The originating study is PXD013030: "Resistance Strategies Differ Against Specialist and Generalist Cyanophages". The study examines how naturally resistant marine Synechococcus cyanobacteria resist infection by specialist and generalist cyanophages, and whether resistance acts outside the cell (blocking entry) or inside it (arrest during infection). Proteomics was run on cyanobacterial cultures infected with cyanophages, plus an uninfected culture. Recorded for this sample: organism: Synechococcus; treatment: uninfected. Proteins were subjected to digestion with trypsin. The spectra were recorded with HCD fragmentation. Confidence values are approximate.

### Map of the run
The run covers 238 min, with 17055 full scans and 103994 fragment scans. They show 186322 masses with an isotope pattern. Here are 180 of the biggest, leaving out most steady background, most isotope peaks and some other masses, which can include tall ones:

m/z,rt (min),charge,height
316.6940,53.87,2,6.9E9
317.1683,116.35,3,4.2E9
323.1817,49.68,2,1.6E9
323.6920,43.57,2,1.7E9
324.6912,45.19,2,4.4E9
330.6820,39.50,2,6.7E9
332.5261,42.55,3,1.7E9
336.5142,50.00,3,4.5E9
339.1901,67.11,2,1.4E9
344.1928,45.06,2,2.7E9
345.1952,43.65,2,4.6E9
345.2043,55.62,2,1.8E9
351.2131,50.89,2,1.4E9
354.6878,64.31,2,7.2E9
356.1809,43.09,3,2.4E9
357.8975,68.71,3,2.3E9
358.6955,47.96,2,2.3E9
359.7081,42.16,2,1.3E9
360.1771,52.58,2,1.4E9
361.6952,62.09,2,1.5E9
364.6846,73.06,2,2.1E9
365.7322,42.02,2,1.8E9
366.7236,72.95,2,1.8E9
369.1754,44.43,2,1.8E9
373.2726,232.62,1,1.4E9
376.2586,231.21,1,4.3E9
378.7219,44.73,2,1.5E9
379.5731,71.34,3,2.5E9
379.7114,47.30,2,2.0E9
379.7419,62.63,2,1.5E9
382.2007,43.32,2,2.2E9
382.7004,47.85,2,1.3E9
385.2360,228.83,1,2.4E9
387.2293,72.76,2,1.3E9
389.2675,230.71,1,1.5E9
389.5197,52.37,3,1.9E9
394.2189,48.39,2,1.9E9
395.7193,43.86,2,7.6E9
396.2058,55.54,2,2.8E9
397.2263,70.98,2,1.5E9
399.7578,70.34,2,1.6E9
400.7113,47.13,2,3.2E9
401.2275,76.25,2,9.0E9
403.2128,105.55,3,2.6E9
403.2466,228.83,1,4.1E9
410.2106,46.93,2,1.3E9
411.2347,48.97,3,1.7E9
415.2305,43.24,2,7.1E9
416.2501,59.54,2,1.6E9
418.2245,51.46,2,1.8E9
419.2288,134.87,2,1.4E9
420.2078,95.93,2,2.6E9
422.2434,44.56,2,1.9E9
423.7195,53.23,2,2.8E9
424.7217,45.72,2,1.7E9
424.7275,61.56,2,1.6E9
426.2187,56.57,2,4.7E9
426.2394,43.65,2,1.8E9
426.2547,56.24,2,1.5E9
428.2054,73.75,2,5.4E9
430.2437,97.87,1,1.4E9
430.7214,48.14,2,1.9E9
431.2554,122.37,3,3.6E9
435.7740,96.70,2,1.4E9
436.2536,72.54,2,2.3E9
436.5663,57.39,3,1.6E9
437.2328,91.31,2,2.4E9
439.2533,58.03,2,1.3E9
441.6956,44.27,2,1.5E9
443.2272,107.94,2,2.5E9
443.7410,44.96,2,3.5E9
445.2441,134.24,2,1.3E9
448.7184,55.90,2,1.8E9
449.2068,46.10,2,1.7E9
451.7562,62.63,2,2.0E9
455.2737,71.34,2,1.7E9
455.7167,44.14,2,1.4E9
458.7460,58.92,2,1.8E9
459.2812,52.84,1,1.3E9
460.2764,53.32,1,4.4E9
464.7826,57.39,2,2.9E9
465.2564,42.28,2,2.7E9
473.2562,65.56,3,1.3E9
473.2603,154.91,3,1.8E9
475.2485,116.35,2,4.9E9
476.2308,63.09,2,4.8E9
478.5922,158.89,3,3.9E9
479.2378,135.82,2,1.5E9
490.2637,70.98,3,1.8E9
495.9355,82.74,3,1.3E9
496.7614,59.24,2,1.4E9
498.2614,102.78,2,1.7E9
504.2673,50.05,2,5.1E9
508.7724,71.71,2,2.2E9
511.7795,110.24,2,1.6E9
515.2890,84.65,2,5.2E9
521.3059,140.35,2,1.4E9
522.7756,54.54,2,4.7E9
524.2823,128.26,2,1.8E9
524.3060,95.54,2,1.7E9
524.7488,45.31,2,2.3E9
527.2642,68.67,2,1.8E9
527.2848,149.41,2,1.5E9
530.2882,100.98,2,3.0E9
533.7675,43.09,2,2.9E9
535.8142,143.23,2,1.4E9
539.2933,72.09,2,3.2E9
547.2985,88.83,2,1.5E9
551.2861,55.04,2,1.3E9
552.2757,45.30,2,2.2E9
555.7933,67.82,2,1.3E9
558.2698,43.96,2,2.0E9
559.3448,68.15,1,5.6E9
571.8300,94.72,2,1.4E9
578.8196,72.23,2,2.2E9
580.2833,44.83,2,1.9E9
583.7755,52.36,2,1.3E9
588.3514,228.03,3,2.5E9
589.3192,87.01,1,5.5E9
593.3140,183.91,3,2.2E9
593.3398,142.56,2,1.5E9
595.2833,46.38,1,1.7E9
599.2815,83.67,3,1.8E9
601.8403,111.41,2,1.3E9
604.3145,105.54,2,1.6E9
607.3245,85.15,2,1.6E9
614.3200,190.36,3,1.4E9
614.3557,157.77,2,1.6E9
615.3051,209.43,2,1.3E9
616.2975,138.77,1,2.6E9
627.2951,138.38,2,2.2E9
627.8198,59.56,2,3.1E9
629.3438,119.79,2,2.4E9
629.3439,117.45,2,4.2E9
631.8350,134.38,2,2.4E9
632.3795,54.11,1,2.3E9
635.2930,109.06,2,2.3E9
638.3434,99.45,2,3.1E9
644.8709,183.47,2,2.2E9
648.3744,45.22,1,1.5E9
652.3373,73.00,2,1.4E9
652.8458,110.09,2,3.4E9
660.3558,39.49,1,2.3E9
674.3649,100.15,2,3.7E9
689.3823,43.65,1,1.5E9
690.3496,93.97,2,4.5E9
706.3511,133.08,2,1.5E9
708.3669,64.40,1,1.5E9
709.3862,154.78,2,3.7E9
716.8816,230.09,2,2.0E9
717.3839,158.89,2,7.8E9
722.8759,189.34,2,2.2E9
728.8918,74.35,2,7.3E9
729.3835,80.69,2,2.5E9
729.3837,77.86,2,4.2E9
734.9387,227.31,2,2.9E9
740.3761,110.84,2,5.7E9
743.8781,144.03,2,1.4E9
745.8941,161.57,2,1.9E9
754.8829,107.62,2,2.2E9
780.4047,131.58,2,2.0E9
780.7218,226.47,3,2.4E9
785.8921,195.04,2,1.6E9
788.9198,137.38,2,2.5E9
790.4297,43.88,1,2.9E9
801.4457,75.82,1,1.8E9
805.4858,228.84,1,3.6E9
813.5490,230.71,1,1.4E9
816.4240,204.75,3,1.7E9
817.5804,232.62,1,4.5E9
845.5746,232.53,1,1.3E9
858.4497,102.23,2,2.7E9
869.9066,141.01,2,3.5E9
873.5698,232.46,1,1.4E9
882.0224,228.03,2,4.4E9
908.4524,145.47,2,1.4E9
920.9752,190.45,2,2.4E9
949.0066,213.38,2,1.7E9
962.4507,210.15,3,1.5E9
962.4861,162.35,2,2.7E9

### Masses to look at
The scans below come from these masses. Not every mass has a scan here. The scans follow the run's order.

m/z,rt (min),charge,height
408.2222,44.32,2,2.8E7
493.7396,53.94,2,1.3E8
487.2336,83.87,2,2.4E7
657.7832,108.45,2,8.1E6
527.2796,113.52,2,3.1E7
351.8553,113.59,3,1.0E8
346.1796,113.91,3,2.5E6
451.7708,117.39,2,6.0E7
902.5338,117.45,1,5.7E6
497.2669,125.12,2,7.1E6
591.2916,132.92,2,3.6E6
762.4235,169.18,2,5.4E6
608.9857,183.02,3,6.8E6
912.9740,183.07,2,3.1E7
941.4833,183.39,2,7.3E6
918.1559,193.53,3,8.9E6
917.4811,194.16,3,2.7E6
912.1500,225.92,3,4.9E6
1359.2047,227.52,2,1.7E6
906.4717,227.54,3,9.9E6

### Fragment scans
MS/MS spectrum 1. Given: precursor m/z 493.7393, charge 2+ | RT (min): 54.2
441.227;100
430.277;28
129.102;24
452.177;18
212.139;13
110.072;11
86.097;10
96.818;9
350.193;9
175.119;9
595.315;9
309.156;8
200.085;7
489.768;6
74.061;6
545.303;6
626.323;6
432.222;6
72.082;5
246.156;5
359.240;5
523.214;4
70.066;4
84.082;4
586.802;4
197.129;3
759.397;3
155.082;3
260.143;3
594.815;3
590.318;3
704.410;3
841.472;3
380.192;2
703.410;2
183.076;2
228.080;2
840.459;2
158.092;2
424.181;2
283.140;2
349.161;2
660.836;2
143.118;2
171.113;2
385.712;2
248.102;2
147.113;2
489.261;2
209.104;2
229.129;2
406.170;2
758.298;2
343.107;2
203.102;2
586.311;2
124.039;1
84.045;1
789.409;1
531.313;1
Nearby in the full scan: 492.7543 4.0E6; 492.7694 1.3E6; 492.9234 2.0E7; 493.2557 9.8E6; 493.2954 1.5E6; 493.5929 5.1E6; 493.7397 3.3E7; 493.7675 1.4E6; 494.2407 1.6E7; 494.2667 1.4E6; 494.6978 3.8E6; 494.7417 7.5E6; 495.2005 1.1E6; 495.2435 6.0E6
Peaks accounted for: none
Peptide call: not identified

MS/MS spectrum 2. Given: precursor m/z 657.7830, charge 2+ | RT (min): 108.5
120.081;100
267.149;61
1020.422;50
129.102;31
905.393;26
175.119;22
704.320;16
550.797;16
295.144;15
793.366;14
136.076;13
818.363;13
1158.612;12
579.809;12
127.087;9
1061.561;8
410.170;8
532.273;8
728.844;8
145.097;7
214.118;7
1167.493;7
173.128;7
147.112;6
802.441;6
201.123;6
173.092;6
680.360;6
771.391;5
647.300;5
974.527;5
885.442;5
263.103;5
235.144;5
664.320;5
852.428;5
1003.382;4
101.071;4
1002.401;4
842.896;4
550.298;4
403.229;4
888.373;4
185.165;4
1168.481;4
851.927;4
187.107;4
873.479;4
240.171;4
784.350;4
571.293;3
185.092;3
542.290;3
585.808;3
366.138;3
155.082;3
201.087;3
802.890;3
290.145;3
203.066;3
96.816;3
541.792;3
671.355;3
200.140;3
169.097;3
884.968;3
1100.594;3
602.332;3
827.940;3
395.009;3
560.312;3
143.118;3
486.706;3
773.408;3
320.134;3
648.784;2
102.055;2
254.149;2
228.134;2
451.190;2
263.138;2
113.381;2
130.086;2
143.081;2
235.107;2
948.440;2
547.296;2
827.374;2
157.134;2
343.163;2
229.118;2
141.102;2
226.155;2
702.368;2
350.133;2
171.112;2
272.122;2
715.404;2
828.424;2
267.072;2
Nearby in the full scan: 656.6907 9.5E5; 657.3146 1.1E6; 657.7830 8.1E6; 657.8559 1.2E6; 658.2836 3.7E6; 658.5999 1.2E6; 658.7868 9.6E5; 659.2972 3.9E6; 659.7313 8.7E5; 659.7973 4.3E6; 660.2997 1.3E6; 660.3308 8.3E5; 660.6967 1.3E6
Peaks accounted for: immonium F at 120.081; a2 at 267.149; y9 at 1020.422; y8 at 905.393; y1 at 175.119; y6 at 704.320; b2 at 295.144; y7 at 818.363; b3 at 410.170; y4 at 532.273; y10 at 1167.493; LD-CO internal at 201.123; y5 at 647.300; FD internal at 263.103; y3 at 403.229; y8-NH3 at 888.373; y2 at 290.145; DS internal at 203.066; prec-H2O²⁺ at 648.784; immonium E at 102.055; FD-CO internal at 235.107; LD internal at 229.118; FDS internal at 350.133
Peptide call: FFDSNGDELDR (high, 99%)

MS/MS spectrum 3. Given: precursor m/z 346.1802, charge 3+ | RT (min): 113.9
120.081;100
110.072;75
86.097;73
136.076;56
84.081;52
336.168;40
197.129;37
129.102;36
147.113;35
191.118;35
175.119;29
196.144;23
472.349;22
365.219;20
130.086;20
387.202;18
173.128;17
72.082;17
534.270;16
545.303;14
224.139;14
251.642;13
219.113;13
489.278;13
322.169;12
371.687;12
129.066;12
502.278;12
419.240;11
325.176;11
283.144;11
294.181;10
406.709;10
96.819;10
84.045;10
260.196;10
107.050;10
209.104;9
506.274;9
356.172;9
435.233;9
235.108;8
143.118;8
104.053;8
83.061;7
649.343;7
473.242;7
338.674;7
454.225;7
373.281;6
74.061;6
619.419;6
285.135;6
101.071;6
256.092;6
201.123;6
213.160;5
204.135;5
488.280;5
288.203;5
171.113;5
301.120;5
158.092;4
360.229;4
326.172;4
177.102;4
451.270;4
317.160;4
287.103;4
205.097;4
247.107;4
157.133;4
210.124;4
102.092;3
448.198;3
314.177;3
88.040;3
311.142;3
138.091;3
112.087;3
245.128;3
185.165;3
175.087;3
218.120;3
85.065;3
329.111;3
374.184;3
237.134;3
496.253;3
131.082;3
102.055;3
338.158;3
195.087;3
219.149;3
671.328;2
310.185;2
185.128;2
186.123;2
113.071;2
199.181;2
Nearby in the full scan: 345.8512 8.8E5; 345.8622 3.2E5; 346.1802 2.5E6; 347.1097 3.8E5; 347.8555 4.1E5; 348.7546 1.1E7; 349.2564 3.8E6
Peaks accounted for: immonium F at 120.081; immonium H at 110.072; immonium L/I at 86.097; immonium Y at 136.076; immonium K-NH3 at 84.081; a2 at 197.129; y1-H2O at 129.102; y1 at 147.113; AF-CO internal at 191.118; y3 at 365.219; y1-NH3 at 130.086; y4²⁺ at 251.642; AF internal at 219.113; y4 at 502.278; y5²⁺ at 325.176; YF-CO internal at 283.144; y2 at 294.181; y6²⁺ at 406.709; a1 at 84.045; HA internal at 209.104; FHA internal at 356.172; y5 at 649.343; y1²⁺ at 74.061; FH internal at 285.135; immonium Q at 101.071; YFH internal at 448.198; YF internal at 311.142
Peptide call: [Gln->pyro-Glu]-QIYFHAFK (high, 99%)

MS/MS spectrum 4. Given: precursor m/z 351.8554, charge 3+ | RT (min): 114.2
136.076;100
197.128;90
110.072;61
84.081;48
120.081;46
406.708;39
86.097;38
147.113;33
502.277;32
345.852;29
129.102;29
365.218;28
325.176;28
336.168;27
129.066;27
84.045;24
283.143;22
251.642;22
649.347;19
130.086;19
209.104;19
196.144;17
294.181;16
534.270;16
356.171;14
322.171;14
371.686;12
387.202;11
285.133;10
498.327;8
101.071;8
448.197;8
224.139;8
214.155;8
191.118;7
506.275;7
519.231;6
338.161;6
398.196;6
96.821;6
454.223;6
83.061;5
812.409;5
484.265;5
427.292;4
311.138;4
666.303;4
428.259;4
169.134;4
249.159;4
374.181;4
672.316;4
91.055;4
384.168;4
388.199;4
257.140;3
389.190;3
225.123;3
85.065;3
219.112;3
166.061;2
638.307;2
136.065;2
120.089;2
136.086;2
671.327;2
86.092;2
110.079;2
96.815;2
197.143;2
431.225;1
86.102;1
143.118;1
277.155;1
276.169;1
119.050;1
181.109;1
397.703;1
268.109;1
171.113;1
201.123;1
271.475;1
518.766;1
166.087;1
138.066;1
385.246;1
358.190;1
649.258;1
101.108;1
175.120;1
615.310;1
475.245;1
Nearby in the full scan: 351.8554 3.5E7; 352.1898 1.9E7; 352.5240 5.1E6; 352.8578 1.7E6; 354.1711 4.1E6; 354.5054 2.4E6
Relative to scan 3, this peptide measures about 17.03 Da heavier. Recurring here: scan 3's y1, y2, y3, y4, y4²⁺, y5, y5²⁺ and y6²⁺.
Peaks accounted for: immonium Y at 136.076; immonium H at 110.072; immonium K-NH3 at 84.081; immonium F at 120.081; y6²⁺ at 406.708; immonium L/I at 86.097; y1 at 147.113; y4 at 502.277; prec-H2O³⁺ at 345.852; y1-H2O at 129.102; y3 at 365.218; y5²⁺ at 325.176; b5-H2O²⁺ at 336.168; immonium Q-NH3 at 84.045; YF-CO internal at 283.143; y4²⁺ at 251.642; y5 at 649.347; y1-NH3 at 130.086; HA internal at 209.104; y2 at 294.181; b4-H2O at 534.270; FHA internal at 356.171; b6-H2O²⁺ at 371.686; b3-H2O at 387.202; FH internal at 285.133; a1 at 101.071; YFH internal at 448.197; b2-H2O at 224.139; a2 at 214.155; AF-CO internal at 191.118; YFHA internal at 519.231; y6-NH3²⁺ at 398.196; b7²⁺ at 454.223; y6 at 812.409; y4-H2O at 484.265; YF internal at 311.138; b5-NH3 at 672.316; FH-CO internal at 257.140; b2-NH3 at 225.123; AF internal at 219.112; b5-H2O at 671.327; y2-NH3 at 277.155; y2-H2O at 276.169; HA-CO internal at 181.109; y6³⁺ at 271.475; immonium K at 101.108
Peptide call: QIYFHAFK (high, 99%)

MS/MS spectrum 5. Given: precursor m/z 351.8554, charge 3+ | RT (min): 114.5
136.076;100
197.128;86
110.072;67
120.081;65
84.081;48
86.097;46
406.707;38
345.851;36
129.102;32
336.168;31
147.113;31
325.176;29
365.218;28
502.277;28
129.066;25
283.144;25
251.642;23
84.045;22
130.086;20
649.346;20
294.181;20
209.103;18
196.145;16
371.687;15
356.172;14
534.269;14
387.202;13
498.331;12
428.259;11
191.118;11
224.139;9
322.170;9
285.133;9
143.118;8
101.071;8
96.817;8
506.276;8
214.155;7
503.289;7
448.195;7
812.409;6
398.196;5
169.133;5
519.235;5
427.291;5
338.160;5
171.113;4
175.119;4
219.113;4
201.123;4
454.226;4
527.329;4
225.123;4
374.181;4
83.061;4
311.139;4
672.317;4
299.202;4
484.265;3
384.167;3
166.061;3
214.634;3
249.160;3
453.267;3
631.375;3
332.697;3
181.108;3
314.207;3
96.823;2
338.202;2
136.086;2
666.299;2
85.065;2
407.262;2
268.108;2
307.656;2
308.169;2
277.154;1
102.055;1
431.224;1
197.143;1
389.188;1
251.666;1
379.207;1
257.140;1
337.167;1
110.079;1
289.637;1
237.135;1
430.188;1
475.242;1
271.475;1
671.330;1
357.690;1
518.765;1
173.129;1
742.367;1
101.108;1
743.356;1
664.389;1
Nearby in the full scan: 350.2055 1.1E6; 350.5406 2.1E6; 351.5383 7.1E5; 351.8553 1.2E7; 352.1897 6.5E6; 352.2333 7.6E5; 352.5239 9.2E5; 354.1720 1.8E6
The same precursor as scan 4 and at about the same time. Shared peaks include that scan's y3, y4, y4²⁺, y5, y5²⁺, y6, y6²⁺ and y6³⁺.
Peaks accounted for: immonium Y at 136.076; immonium H at 110.072; immonium F at 120.081; immonium K-NH3 at 84.081; immonium L/I at 86.097; y6²⁺ at 406.707; prec-H2O³⁺ at 345.851; y1-H2O at 129.102; b5-H2O²⁺ at 336.168; y1 at 147.113; y5²⁺ at 325.176; y3 at 365.218; y4 at 502.277; YF-CO internal at 283.144; y4²⁺ at 251.642; immonium Q-NH3 at 84.045; y1-NH3 at 130.086; y5 at 649.346; y2 at 294.181; HA internal at 209.103; b6-H2O²⁺ at 371.687; FHA internal at 356.172; b4-H2O at 534.269; b3-H2O at 387.202; AF-CO internal at 191.118; b2-H2O at 224.139; FH internal at 285.133; a1 at 101.071; a2 at 214.155; YFH internal at 448.195; y6 at 812.409; y6-NH3²⁺ at 398.196; YFHA internal at 519.235; AF internal at 219.113; b7²⁺ at 454.226; b2-NH3 at 225.123; YF internal at 311.139; b5-NH3 at 672.317; y4-H2O at 484.265; HA-CO internal at 181.108; y2-NH3 at 277.154; FH-CO internal at 257.140; y6³⁺ at 271.475; b5-H2O at 671.330; b6-H2O at 742.367; immonium K at 101.108; b6-NH3 at 743.356
Peptide call: QIYFHAFK (high, 99%)

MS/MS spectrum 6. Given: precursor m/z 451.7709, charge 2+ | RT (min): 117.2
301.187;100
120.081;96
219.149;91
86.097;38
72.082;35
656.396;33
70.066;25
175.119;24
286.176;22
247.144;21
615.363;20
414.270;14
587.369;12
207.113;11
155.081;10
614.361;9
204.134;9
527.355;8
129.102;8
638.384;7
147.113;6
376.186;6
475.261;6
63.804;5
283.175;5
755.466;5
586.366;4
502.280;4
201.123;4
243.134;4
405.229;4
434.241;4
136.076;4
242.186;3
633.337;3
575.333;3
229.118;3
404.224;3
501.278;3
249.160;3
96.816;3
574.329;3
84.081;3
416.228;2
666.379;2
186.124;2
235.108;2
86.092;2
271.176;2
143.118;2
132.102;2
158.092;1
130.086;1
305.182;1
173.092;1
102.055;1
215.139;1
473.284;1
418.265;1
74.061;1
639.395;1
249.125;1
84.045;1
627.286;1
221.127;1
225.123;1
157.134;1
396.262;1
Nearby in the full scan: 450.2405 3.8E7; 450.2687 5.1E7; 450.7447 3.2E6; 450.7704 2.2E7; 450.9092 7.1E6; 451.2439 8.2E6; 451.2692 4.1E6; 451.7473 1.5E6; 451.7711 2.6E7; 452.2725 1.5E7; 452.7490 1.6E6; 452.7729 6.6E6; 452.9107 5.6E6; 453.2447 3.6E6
Peaks accounted for: y3 at 301.187; immonium F at 120.081; a2 at 219.149; immonium L/I at 86.097; immonium V at 72.082; y6 at 656.396; immonium P at 70.066; b2 at 247.144; y4 at 414.270; PG internal at 155.081; y2 at 204.134; y5 at 527.355; y1-H2O at 129.102; y6-H2O at 638.384; y1 at 147.113; b3 at 376.186; y3-H2O at 283.175; y7 at 755.466; VE-CO internal at 201.123; EI internal at 243.134; VE internal at 229.118; immonium K-NH3 at 84.081; y2-H2O at 186.124; y1-NH3 at 130.086; immonium E at 102.055; EI-CO internal at 215.139; immonium E-H2O at 84.045; EI-H2O internal at 225.123; y4-H2O at 396.262
Peptide call: FVEILPGK (high, 99%)

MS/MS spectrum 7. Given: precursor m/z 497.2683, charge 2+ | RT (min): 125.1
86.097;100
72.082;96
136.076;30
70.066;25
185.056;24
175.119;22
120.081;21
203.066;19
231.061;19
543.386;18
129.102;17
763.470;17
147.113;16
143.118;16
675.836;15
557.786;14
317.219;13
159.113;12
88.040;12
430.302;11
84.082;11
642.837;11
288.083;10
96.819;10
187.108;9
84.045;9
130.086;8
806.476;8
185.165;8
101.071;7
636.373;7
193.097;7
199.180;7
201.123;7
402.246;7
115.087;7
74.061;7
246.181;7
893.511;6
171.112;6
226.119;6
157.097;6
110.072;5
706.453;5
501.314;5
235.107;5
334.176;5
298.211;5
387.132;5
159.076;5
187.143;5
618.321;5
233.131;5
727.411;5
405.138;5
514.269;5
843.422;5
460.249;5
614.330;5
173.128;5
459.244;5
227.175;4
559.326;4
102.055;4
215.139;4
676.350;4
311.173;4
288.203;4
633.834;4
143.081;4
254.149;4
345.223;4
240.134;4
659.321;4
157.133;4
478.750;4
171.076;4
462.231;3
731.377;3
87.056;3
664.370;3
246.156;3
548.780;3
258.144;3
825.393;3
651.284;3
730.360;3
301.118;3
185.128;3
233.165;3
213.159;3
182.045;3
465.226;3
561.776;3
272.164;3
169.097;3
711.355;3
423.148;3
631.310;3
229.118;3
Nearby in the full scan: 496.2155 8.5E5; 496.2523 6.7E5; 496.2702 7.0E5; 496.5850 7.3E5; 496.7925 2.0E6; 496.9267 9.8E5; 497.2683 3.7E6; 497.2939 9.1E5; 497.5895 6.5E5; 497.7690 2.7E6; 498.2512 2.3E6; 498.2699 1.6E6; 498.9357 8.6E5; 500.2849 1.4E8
Peaks accounted for: immonium L/I at 86.097; immonium V at 72.082; immonium Y at 136.076; a2 at 203.066; b2 at 231.061; y5 at 543.386; y1-H2O at 129.102; y7 at 763.470; y1 at 147.113; AV-CO internal at 143.118; y3 at 317.219; a1 at 88.040; y4 at 430.302; immonium K-NH3 at 84.082; b3 at 288.083; y1-NH3 at 130.086; LL-CO internal at 199.180; y2 at 246.181; AV internal at 171.112; y6 at 706.453; GYL internal at 334.176; LLA internal at 298.211; LL internal at 227.175; LA-CO internal at 157.133; LA internal at 185.128
Peptide call: DDGYLLAVK (high, 99%)

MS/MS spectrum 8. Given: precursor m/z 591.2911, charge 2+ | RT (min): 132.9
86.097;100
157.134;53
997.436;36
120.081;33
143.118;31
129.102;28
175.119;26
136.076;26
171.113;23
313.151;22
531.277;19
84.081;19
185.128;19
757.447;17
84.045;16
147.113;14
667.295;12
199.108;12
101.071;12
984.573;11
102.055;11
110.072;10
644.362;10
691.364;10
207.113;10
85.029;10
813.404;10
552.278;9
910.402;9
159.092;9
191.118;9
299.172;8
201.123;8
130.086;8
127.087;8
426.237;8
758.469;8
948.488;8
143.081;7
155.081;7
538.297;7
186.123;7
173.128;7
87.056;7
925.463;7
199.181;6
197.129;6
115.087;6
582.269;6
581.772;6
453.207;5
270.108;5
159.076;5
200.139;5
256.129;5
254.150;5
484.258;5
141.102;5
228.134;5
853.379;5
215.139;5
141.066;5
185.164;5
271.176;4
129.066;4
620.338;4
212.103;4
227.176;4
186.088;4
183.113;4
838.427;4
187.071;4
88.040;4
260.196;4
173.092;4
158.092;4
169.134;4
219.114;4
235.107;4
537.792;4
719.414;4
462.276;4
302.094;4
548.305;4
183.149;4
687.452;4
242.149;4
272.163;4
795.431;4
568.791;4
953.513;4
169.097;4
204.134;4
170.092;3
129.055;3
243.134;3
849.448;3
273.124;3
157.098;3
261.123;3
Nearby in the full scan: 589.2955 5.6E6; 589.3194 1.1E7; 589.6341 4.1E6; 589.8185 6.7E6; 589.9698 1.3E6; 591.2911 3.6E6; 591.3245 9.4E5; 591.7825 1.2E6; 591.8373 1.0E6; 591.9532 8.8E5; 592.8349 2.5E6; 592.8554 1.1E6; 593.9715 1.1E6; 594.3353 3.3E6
Peaks accounted for: none
Peptide call: unknown

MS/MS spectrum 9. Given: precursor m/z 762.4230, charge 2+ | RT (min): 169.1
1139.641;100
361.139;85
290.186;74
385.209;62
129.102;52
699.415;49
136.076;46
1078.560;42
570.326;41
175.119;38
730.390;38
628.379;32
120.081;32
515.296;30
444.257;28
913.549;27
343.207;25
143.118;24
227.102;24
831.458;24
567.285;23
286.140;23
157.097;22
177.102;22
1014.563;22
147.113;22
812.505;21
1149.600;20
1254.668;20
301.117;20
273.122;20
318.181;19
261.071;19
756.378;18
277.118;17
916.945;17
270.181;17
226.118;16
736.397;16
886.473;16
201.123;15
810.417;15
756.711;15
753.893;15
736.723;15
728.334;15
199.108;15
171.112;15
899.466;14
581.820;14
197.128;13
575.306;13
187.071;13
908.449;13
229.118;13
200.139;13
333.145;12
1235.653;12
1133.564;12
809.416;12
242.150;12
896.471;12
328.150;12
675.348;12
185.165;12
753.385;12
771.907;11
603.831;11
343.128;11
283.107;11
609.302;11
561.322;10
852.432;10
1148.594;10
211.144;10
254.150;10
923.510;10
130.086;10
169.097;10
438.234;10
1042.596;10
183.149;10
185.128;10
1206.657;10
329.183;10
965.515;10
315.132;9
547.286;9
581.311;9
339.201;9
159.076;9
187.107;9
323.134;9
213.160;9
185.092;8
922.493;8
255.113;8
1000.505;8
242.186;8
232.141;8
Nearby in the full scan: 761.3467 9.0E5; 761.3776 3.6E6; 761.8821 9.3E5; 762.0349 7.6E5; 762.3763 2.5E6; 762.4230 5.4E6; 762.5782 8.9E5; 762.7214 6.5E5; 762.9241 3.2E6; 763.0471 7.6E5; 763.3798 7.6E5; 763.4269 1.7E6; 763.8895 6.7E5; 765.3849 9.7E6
Peaks accounted for: y11 at 1139.641; b4 at 385.209; a2 at 129.102; y7 at 699.415; y11²⁺ at 570.326; y1 at 175.119; y6 at 628.379; y5 at 515.296; y4 at 444.257; y9 at 913.549; y3 at 343.207; GLD internal at 286.140; b2 at 157.097; y8 at 812.505; y12 at 1254.668; b3 at 270.181; b9 at 896.471; PET internal at 328.150; y11-H2O²⁺ at 561.322; y10 at 1042.596; a3 at 242.186
Peptide call: VGLDPETLALATPAR (high, 99%)

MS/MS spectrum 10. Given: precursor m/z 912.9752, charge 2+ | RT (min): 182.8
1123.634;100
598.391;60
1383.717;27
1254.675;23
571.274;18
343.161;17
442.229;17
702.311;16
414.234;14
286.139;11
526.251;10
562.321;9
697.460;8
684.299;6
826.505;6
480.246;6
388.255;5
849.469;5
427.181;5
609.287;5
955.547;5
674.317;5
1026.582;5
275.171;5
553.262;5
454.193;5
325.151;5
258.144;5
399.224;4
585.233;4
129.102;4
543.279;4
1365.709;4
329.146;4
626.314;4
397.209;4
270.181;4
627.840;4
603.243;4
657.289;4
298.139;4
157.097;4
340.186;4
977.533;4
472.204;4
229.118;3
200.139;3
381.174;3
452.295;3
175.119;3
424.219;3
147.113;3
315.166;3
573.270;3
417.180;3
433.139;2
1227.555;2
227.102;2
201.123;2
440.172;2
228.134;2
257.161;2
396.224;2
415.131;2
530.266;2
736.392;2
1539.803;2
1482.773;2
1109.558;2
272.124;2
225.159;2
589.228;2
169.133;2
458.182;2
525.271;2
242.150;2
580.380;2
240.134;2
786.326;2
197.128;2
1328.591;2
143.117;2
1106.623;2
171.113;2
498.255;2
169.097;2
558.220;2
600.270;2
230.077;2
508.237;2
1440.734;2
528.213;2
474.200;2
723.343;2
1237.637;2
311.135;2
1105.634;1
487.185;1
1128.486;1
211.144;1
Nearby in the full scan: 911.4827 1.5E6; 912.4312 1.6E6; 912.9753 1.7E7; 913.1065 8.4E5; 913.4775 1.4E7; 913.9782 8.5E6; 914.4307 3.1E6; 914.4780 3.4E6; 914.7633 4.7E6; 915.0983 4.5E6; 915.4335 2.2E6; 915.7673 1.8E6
Peaks accounted for: y10 at 1123.634; y5 at 598.391; y12 at 1383.717; y11 at 1254.675; b6 at 571.274; b4 at 343.161; b5 at 442.229; b7 at 702.311; a5 at 414.234; b3 at 286.139; PAEEV internal at 526.251; y10²⁺ at 562.321; y6 at 697.460; b7-H2O at 684.299; y7 at 826.505; y3 at 388.255; PAEE internal at 427.181; y8 at 955.547; a7 at 674.317; y9 at 1026.582; y2 at 275.171; b6-H2O at 553.262; b4-H2O at 325.151; a3 at 258.144; LGVE internal at 399.224; y1-H2O at 129.102; a6 at 543.279; y12-H2O at 1365.709; LGV internal at 270.181; y11²⁺ at 627.840; PAE internal at 298.139; GV internal at 157.097; DL internal at 229.118; b5-H2O at 424.219; y1 at 147.113; a4 at 315.166; GVEM internal at 417.180; b12 at 1227.555; DL-CO internal at 201.123; y2-H2O at 257.161; y14 at 1539.803; y13 at 1482.773; VP-CO internal at 169.133; LQ internal at 242.150; VP internal at 197.128; LG-CO internal at 143.117; LG internal at 171.113; PA internal at 169.097; y11-NH3 at 1237.637; b11 at 1128.486; PL internal at 211.144
Peptide call: GDLGVEMPAEEVPLLQK (high, 99%)

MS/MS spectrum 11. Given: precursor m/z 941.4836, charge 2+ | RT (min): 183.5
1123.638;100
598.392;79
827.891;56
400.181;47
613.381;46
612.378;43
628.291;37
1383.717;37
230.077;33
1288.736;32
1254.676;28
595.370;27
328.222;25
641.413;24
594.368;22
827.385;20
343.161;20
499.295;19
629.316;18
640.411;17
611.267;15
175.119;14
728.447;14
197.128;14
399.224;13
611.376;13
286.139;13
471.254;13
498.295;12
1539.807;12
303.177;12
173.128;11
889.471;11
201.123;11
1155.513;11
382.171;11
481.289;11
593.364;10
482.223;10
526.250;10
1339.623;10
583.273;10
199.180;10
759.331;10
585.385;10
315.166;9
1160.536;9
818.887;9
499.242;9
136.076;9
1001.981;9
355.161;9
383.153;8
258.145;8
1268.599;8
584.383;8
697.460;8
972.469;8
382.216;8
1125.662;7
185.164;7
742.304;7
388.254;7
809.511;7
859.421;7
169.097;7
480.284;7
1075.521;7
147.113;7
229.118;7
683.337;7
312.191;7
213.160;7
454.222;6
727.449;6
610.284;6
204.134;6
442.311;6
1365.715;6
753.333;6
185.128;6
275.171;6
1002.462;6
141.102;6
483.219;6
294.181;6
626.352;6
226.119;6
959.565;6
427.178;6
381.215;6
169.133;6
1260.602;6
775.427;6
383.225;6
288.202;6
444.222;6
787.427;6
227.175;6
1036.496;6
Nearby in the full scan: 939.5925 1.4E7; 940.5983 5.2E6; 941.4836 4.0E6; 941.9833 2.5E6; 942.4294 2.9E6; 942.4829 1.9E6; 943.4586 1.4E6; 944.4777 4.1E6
Peaks accounted for: y10 at 1123.638; y5 at 598.392; b4 at 400.181; b6 at 628.291; y12 at 1383.717; b2 at 230.077; y11 at 1254.676; b3 at 343.161; LGVE internal at 399.224; GVE internal at 286.139; y14 at 1539.807; b4-H2O at 382.171; PAEEV internal at 526.250; b7 at 759.331; a3 at 315.166; y2-NH3 at 258.145; y6 at 697.460; y3 at 388.254; y1 at 147.113; b6-H2O at 610.284; y12-H2O at 1365.715; y2 at 275.171
Peptide call: GD[Carbamidomethyl]LGVEMPAEEVPLLQK (low, 50%); [Carbamidomethyl]-GDLGVEMPAEEVPLLQK (very low, 15%)

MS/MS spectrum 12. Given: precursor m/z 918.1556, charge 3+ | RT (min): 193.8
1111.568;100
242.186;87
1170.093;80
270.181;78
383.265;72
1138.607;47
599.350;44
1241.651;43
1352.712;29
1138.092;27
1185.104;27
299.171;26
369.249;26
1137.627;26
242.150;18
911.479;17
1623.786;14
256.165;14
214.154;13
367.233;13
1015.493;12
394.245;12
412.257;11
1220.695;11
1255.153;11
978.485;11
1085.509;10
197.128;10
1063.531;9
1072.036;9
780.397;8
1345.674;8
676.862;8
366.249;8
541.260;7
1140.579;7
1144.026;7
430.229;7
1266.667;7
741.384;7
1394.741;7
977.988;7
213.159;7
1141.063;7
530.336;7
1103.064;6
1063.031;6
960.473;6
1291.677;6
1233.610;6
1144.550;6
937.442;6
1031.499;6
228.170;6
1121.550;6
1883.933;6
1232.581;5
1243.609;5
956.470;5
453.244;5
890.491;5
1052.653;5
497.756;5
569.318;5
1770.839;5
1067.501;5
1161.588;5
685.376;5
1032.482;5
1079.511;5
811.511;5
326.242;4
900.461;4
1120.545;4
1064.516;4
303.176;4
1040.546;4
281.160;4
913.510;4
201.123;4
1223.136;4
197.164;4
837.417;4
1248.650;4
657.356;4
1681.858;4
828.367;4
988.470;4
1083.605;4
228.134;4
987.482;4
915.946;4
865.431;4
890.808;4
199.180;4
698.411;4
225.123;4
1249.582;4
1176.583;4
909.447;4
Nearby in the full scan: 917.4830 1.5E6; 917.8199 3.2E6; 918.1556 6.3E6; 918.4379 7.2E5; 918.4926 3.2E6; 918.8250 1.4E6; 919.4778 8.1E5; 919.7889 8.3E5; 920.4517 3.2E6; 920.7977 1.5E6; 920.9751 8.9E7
Peaks accounted for: b21²⁺ at 1111.568; y21²⁺ at 1170.093; VLG internal at 270.181; y21-CH4SO²⁺ at 1138.092; b3 at 299.171; VLGV internal at 369.249; b2 at 242.150; prec-H2O³⁺ at 911.479; a2 at 214.154; GIPV internal at 367.233; y18²⁺ at 1015.493; b4-H2O at 394.245; b4 at 412.257; y23²⁺ at 1255.153; y17-NH3²⁺ at 978.485; y19-NH3²⁺ at 1063.531; y19²⁺ at 1072.036; y13²⁺ at 780.397; y12-H2O at 1394.741; y17-H2O²⁺ at 977.988; b21-NH3²⁺ at 1103.064; y19-H2O²⁺ at 1063.031; y16²⁺ at 937.442; y20²⁺ at 1121.550; y8²⁺ at 497.756; y21-NH3²⁺ at 1161.588; y5 at 685.376; y2 at 303.176; b3-H2O at 281.160; y14²⁺ at 837.417; GVA internal at 228.134; b2-NH3 at 225.123
Peptide call: QLGIPVLGVAENM[Oxidation]SAFIPPDRPEQR via the M+2 peak (fairly high, 90%)

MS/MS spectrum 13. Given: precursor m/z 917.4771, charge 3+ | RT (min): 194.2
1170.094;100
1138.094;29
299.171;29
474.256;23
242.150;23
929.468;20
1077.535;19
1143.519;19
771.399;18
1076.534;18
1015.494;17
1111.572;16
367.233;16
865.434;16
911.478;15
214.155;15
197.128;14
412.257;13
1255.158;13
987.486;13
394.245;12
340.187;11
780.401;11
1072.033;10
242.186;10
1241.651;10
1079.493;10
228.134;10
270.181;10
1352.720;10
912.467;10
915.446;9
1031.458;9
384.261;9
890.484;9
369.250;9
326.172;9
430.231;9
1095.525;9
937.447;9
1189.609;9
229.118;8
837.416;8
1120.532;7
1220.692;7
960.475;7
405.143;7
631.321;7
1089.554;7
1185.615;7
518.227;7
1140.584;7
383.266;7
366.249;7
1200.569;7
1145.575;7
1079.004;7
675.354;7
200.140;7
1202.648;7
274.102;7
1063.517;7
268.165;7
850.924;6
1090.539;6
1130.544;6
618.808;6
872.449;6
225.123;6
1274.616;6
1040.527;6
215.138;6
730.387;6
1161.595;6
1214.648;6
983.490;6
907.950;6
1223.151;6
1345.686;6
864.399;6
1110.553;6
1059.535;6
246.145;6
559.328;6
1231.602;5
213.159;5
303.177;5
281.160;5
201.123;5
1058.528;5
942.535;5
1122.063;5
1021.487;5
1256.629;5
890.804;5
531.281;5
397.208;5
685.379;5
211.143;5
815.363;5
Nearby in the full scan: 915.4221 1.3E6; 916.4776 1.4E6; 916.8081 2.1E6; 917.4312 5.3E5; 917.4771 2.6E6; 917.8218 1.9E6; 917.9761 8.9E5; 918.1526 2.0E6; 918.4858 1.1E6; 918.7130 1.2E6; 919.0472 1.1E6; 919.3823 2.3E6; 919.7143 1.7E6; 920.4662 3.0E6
Peaks accounted for: y21²⁺ at 1170.094; y21-CH4SO²⁺ at 1138.094; b3 at 299.171; b2 at 242.150; y18²⁺ at 1015.494; b21²⁺ at 1111.572; GIPV internal at 367.233; prec-H2O³⁺ at 911.478; a2 at 214.155; b4 at 412.257; y23²⁺ at 1255.158; b4-H2O at 394.245; y19²⁺ at 1072.033; GVA internal at 228.134; VLG internal at 270.181; a4 at 384.261; VLGV internal at 369.250; y16²⁺ at 937.447; y14²⁺ at 837.416; y19-NH3²⁺ at 1063.517; GIP internal at 268.165; b2-NH3 at 225.123; y21-NH3²⁺ at 1161.595; y18-CH4SO²⁺ at 983.490; y23-CH4SO²⁺ at 1223.151; y2 at 303.177; b3-H2O at 281.160; y5 at 685.379
Peptide call: QLGIPVLGVAENM[Oxidation]SAFIPPDRPEQR (fairly high, 90%)

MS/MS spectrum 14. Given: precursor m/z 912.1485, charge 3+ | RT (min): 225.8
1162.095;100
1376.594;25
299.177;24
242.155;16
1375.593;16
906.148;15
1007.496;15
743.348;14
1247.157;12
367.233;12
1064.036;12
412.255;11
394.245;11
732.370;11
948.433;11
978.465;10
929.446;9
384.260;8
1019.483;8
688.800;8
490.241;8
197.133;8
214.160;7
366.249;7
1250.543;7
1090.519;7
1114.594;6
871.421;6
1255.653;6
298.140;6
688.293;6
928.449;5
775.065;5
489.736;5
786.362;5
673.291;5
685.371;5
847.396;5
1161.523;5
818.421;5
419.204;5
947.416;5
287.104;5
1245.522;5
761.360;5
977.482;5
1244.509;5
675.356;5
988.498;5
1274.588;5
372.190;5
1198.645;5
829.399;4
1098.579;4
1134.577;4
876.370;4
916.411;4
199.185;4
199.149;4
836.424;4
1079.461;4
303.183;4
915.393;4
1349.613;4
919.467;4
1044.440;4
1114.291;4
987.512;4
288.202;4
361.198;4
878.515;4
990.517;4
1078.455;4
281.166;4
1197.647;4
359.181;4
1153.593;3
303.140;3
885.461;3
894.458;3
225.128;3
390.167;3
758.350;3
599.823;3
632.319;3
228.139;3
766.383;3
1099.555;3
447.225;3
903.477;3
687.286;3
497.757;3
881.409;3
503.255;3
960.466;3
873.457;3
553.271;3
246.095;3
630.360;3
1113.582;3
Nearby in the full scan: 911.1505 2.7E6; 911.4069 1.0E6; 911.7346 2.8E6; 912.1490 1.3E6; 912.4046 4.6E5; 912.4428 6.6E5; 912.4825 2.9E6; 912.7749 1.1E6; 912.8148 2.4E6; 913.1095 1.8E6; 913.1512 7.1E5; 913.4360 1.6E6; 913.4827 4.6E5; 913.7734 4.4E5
Relative to scan 13, this peptide measures about 15.99 Da lighter. Shared peaks include that scan's b2, b3, b4, y2 and y5. Shifted by that mass, divided by the ion's charge: that scan's y16²⁺ to 929.446, y18²⁺ to 1007.496, y19²⁺ to 1064.036, y21²⁺ to 1162.095, y23²⁺ to 1247.157.
Peaks accounted for: y21²⁺ at 1162.095; b3 at 299.177; b2 at 242.155; prec-H2O³⁺ at 906.148; y18²⁺ at 1007.496; y23²⁺ at 1247.157; GIPV internal at 367.233; y19²⁺ at 1064.036; b4 at 412.255; b4-H2O at 394.245; y16²⁺ at 929.446; a4 at 384.260; y5 at 685.371; y8-NH3 at 977.482; y14²⁺ at 829.399; y2 at 303.183; b3-H2O at 281.166; y21-NH3²⁺ at 1153.593; y8²⁺ at 497.757; y20²⁺ at 1113.582
Peptide call: QLGIPVLGVAENMSAFIPPDRPEQR (fairly high, 90%)

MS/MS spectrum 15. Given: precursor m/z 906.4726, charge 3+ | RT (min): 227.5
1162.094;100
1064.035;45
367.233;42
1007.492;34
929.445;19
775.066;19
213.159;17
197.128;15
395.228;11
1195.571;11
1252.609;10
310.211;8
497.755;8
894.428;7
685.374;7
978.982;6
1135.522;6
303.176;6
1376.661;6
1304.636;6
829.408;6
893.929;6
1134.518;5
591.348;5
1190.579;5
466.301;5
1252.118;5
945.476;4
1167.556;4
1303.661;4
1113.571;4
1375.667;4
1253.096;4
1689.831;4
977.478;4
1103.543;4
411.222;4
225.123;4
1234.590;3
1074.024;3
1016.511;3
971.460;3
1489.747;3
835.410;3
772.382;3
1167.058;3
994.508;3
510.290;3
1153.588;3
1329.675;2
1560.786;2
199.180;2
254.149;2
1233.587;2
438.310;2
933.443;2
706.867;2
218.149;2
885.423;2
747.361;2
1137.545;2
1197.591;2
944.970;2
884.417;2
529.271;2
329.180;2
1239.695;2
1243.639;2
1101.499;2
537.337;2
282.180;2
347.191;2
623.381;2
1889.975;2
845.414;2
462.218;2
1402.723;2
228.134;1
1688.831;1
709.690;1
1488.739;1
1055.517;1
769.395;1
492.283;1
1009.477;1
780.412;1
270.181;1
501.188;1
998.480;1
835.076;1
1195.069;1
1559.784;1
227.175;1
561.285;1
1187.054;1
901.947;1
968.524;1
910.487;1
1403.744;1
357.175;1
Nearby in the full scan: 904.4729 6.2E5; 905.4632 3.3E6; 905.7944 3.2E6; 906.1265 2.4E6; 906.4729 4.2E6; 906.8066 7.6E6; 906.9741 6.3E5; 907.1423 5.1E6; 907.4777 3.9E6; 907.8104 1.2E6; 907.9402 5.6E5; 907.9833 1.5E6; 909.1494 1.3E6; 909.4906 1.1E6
Relative to scan 14, this peptide measures about 17.03 Da lighter. Shared peaks include that scan's y5, y8²⁺, y14²⁺, y16²⁺, y18²⁺, y19²⁺, y20²⁺ and y21²⁺. Shifted by that mass: scan 14's b2 to 225.123, b4 to 395.228.
Peaks accounted for: y21²⁺ at 1162.094; y19²⁺ at 1064.035; a4 at 367.233; y18²⁺ at 1007.492; y16²⁺ at 929.445; VL internal at 213.159; a2 at 197.128; b4 at 395.228; IPV internal at 310.211; y8²⁺ at 497.755; y15²⁺+i at 894.428; y5 at 685.374; y17²⁺ at 978.982; y2 at 303.176; y14²⁺ at 829.408; y15²⁺ at 893.929; b6 at 591.348; PVLGV internal at 466.301; y20²⁺ at 1113.571; y8-NH3 at 977.478; b2 at 225.123; y13²⁺ at 772.382; y8 at 994.508; y21-NH3²⁺ at 1153.588; a3 at 254.149; y12²⁺ at 706.867; y15-NH3²⁺ at 885.423; y4 at 529.271; PVLGVA internal at 537.337; GVA internal at 228.134; y19-NH3²⁺ at 1055.517; b5 at 492.283; VLG internal at 270.181; y18-H2O²⁺ at 998.480; GVAE internal at 357.175
Peptide call: [Gln->pyro-Glu]-QLGIPVLGVAENMSAFIPPDRPEQR (high, 99%)

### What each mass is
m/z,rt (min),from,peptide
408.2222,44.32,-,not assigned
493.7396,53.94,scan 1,not assigned
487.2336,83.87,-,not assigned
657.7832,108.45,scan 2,FFDSNGDELDR
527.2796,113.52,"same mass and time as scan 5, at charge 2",QIYFHAFK
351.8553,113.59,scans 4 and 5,QIYFHAFK
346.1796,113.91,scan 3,[Gln->pyro-Glu]-QIYFHAFK
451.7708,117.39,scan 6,FVEILPGK
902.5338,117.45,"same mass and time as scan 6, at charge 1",FVEILPGK
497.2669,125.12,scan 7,DDGYLLAVK
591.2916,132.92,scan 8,not assigned
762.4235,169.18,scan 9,VGLDPETLALATPAR
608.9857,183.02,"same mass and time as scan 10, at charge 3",GDLGVEMPAEEVPLLQK
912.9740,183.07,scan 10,GDLGVEMPAEEVPLLQK
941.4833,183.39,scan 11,GD[Carbamidomethyl]LGVEMPAEEVPLLQK (only a guess)
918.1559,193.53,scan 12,QLGIPVLGVAENM[Oxidation]SAFIPPDRPEQR via the M+2 peak
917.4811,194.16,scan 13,QLGIPVLGVAENM[Oxidation]SAFIPPDRPEQR
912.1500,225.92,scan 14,QLGIPVLGVAENMSAFIPPDRPEQR
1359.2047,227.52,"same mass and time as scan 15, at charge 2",[Gln->pyro-Glu]-QLGIPVLGVAENMSAFIPPDRPEQR
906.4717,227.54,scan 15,[Gln->pyro-Glu]-QLGIPVLGVAENMSAFIPPDRPEQR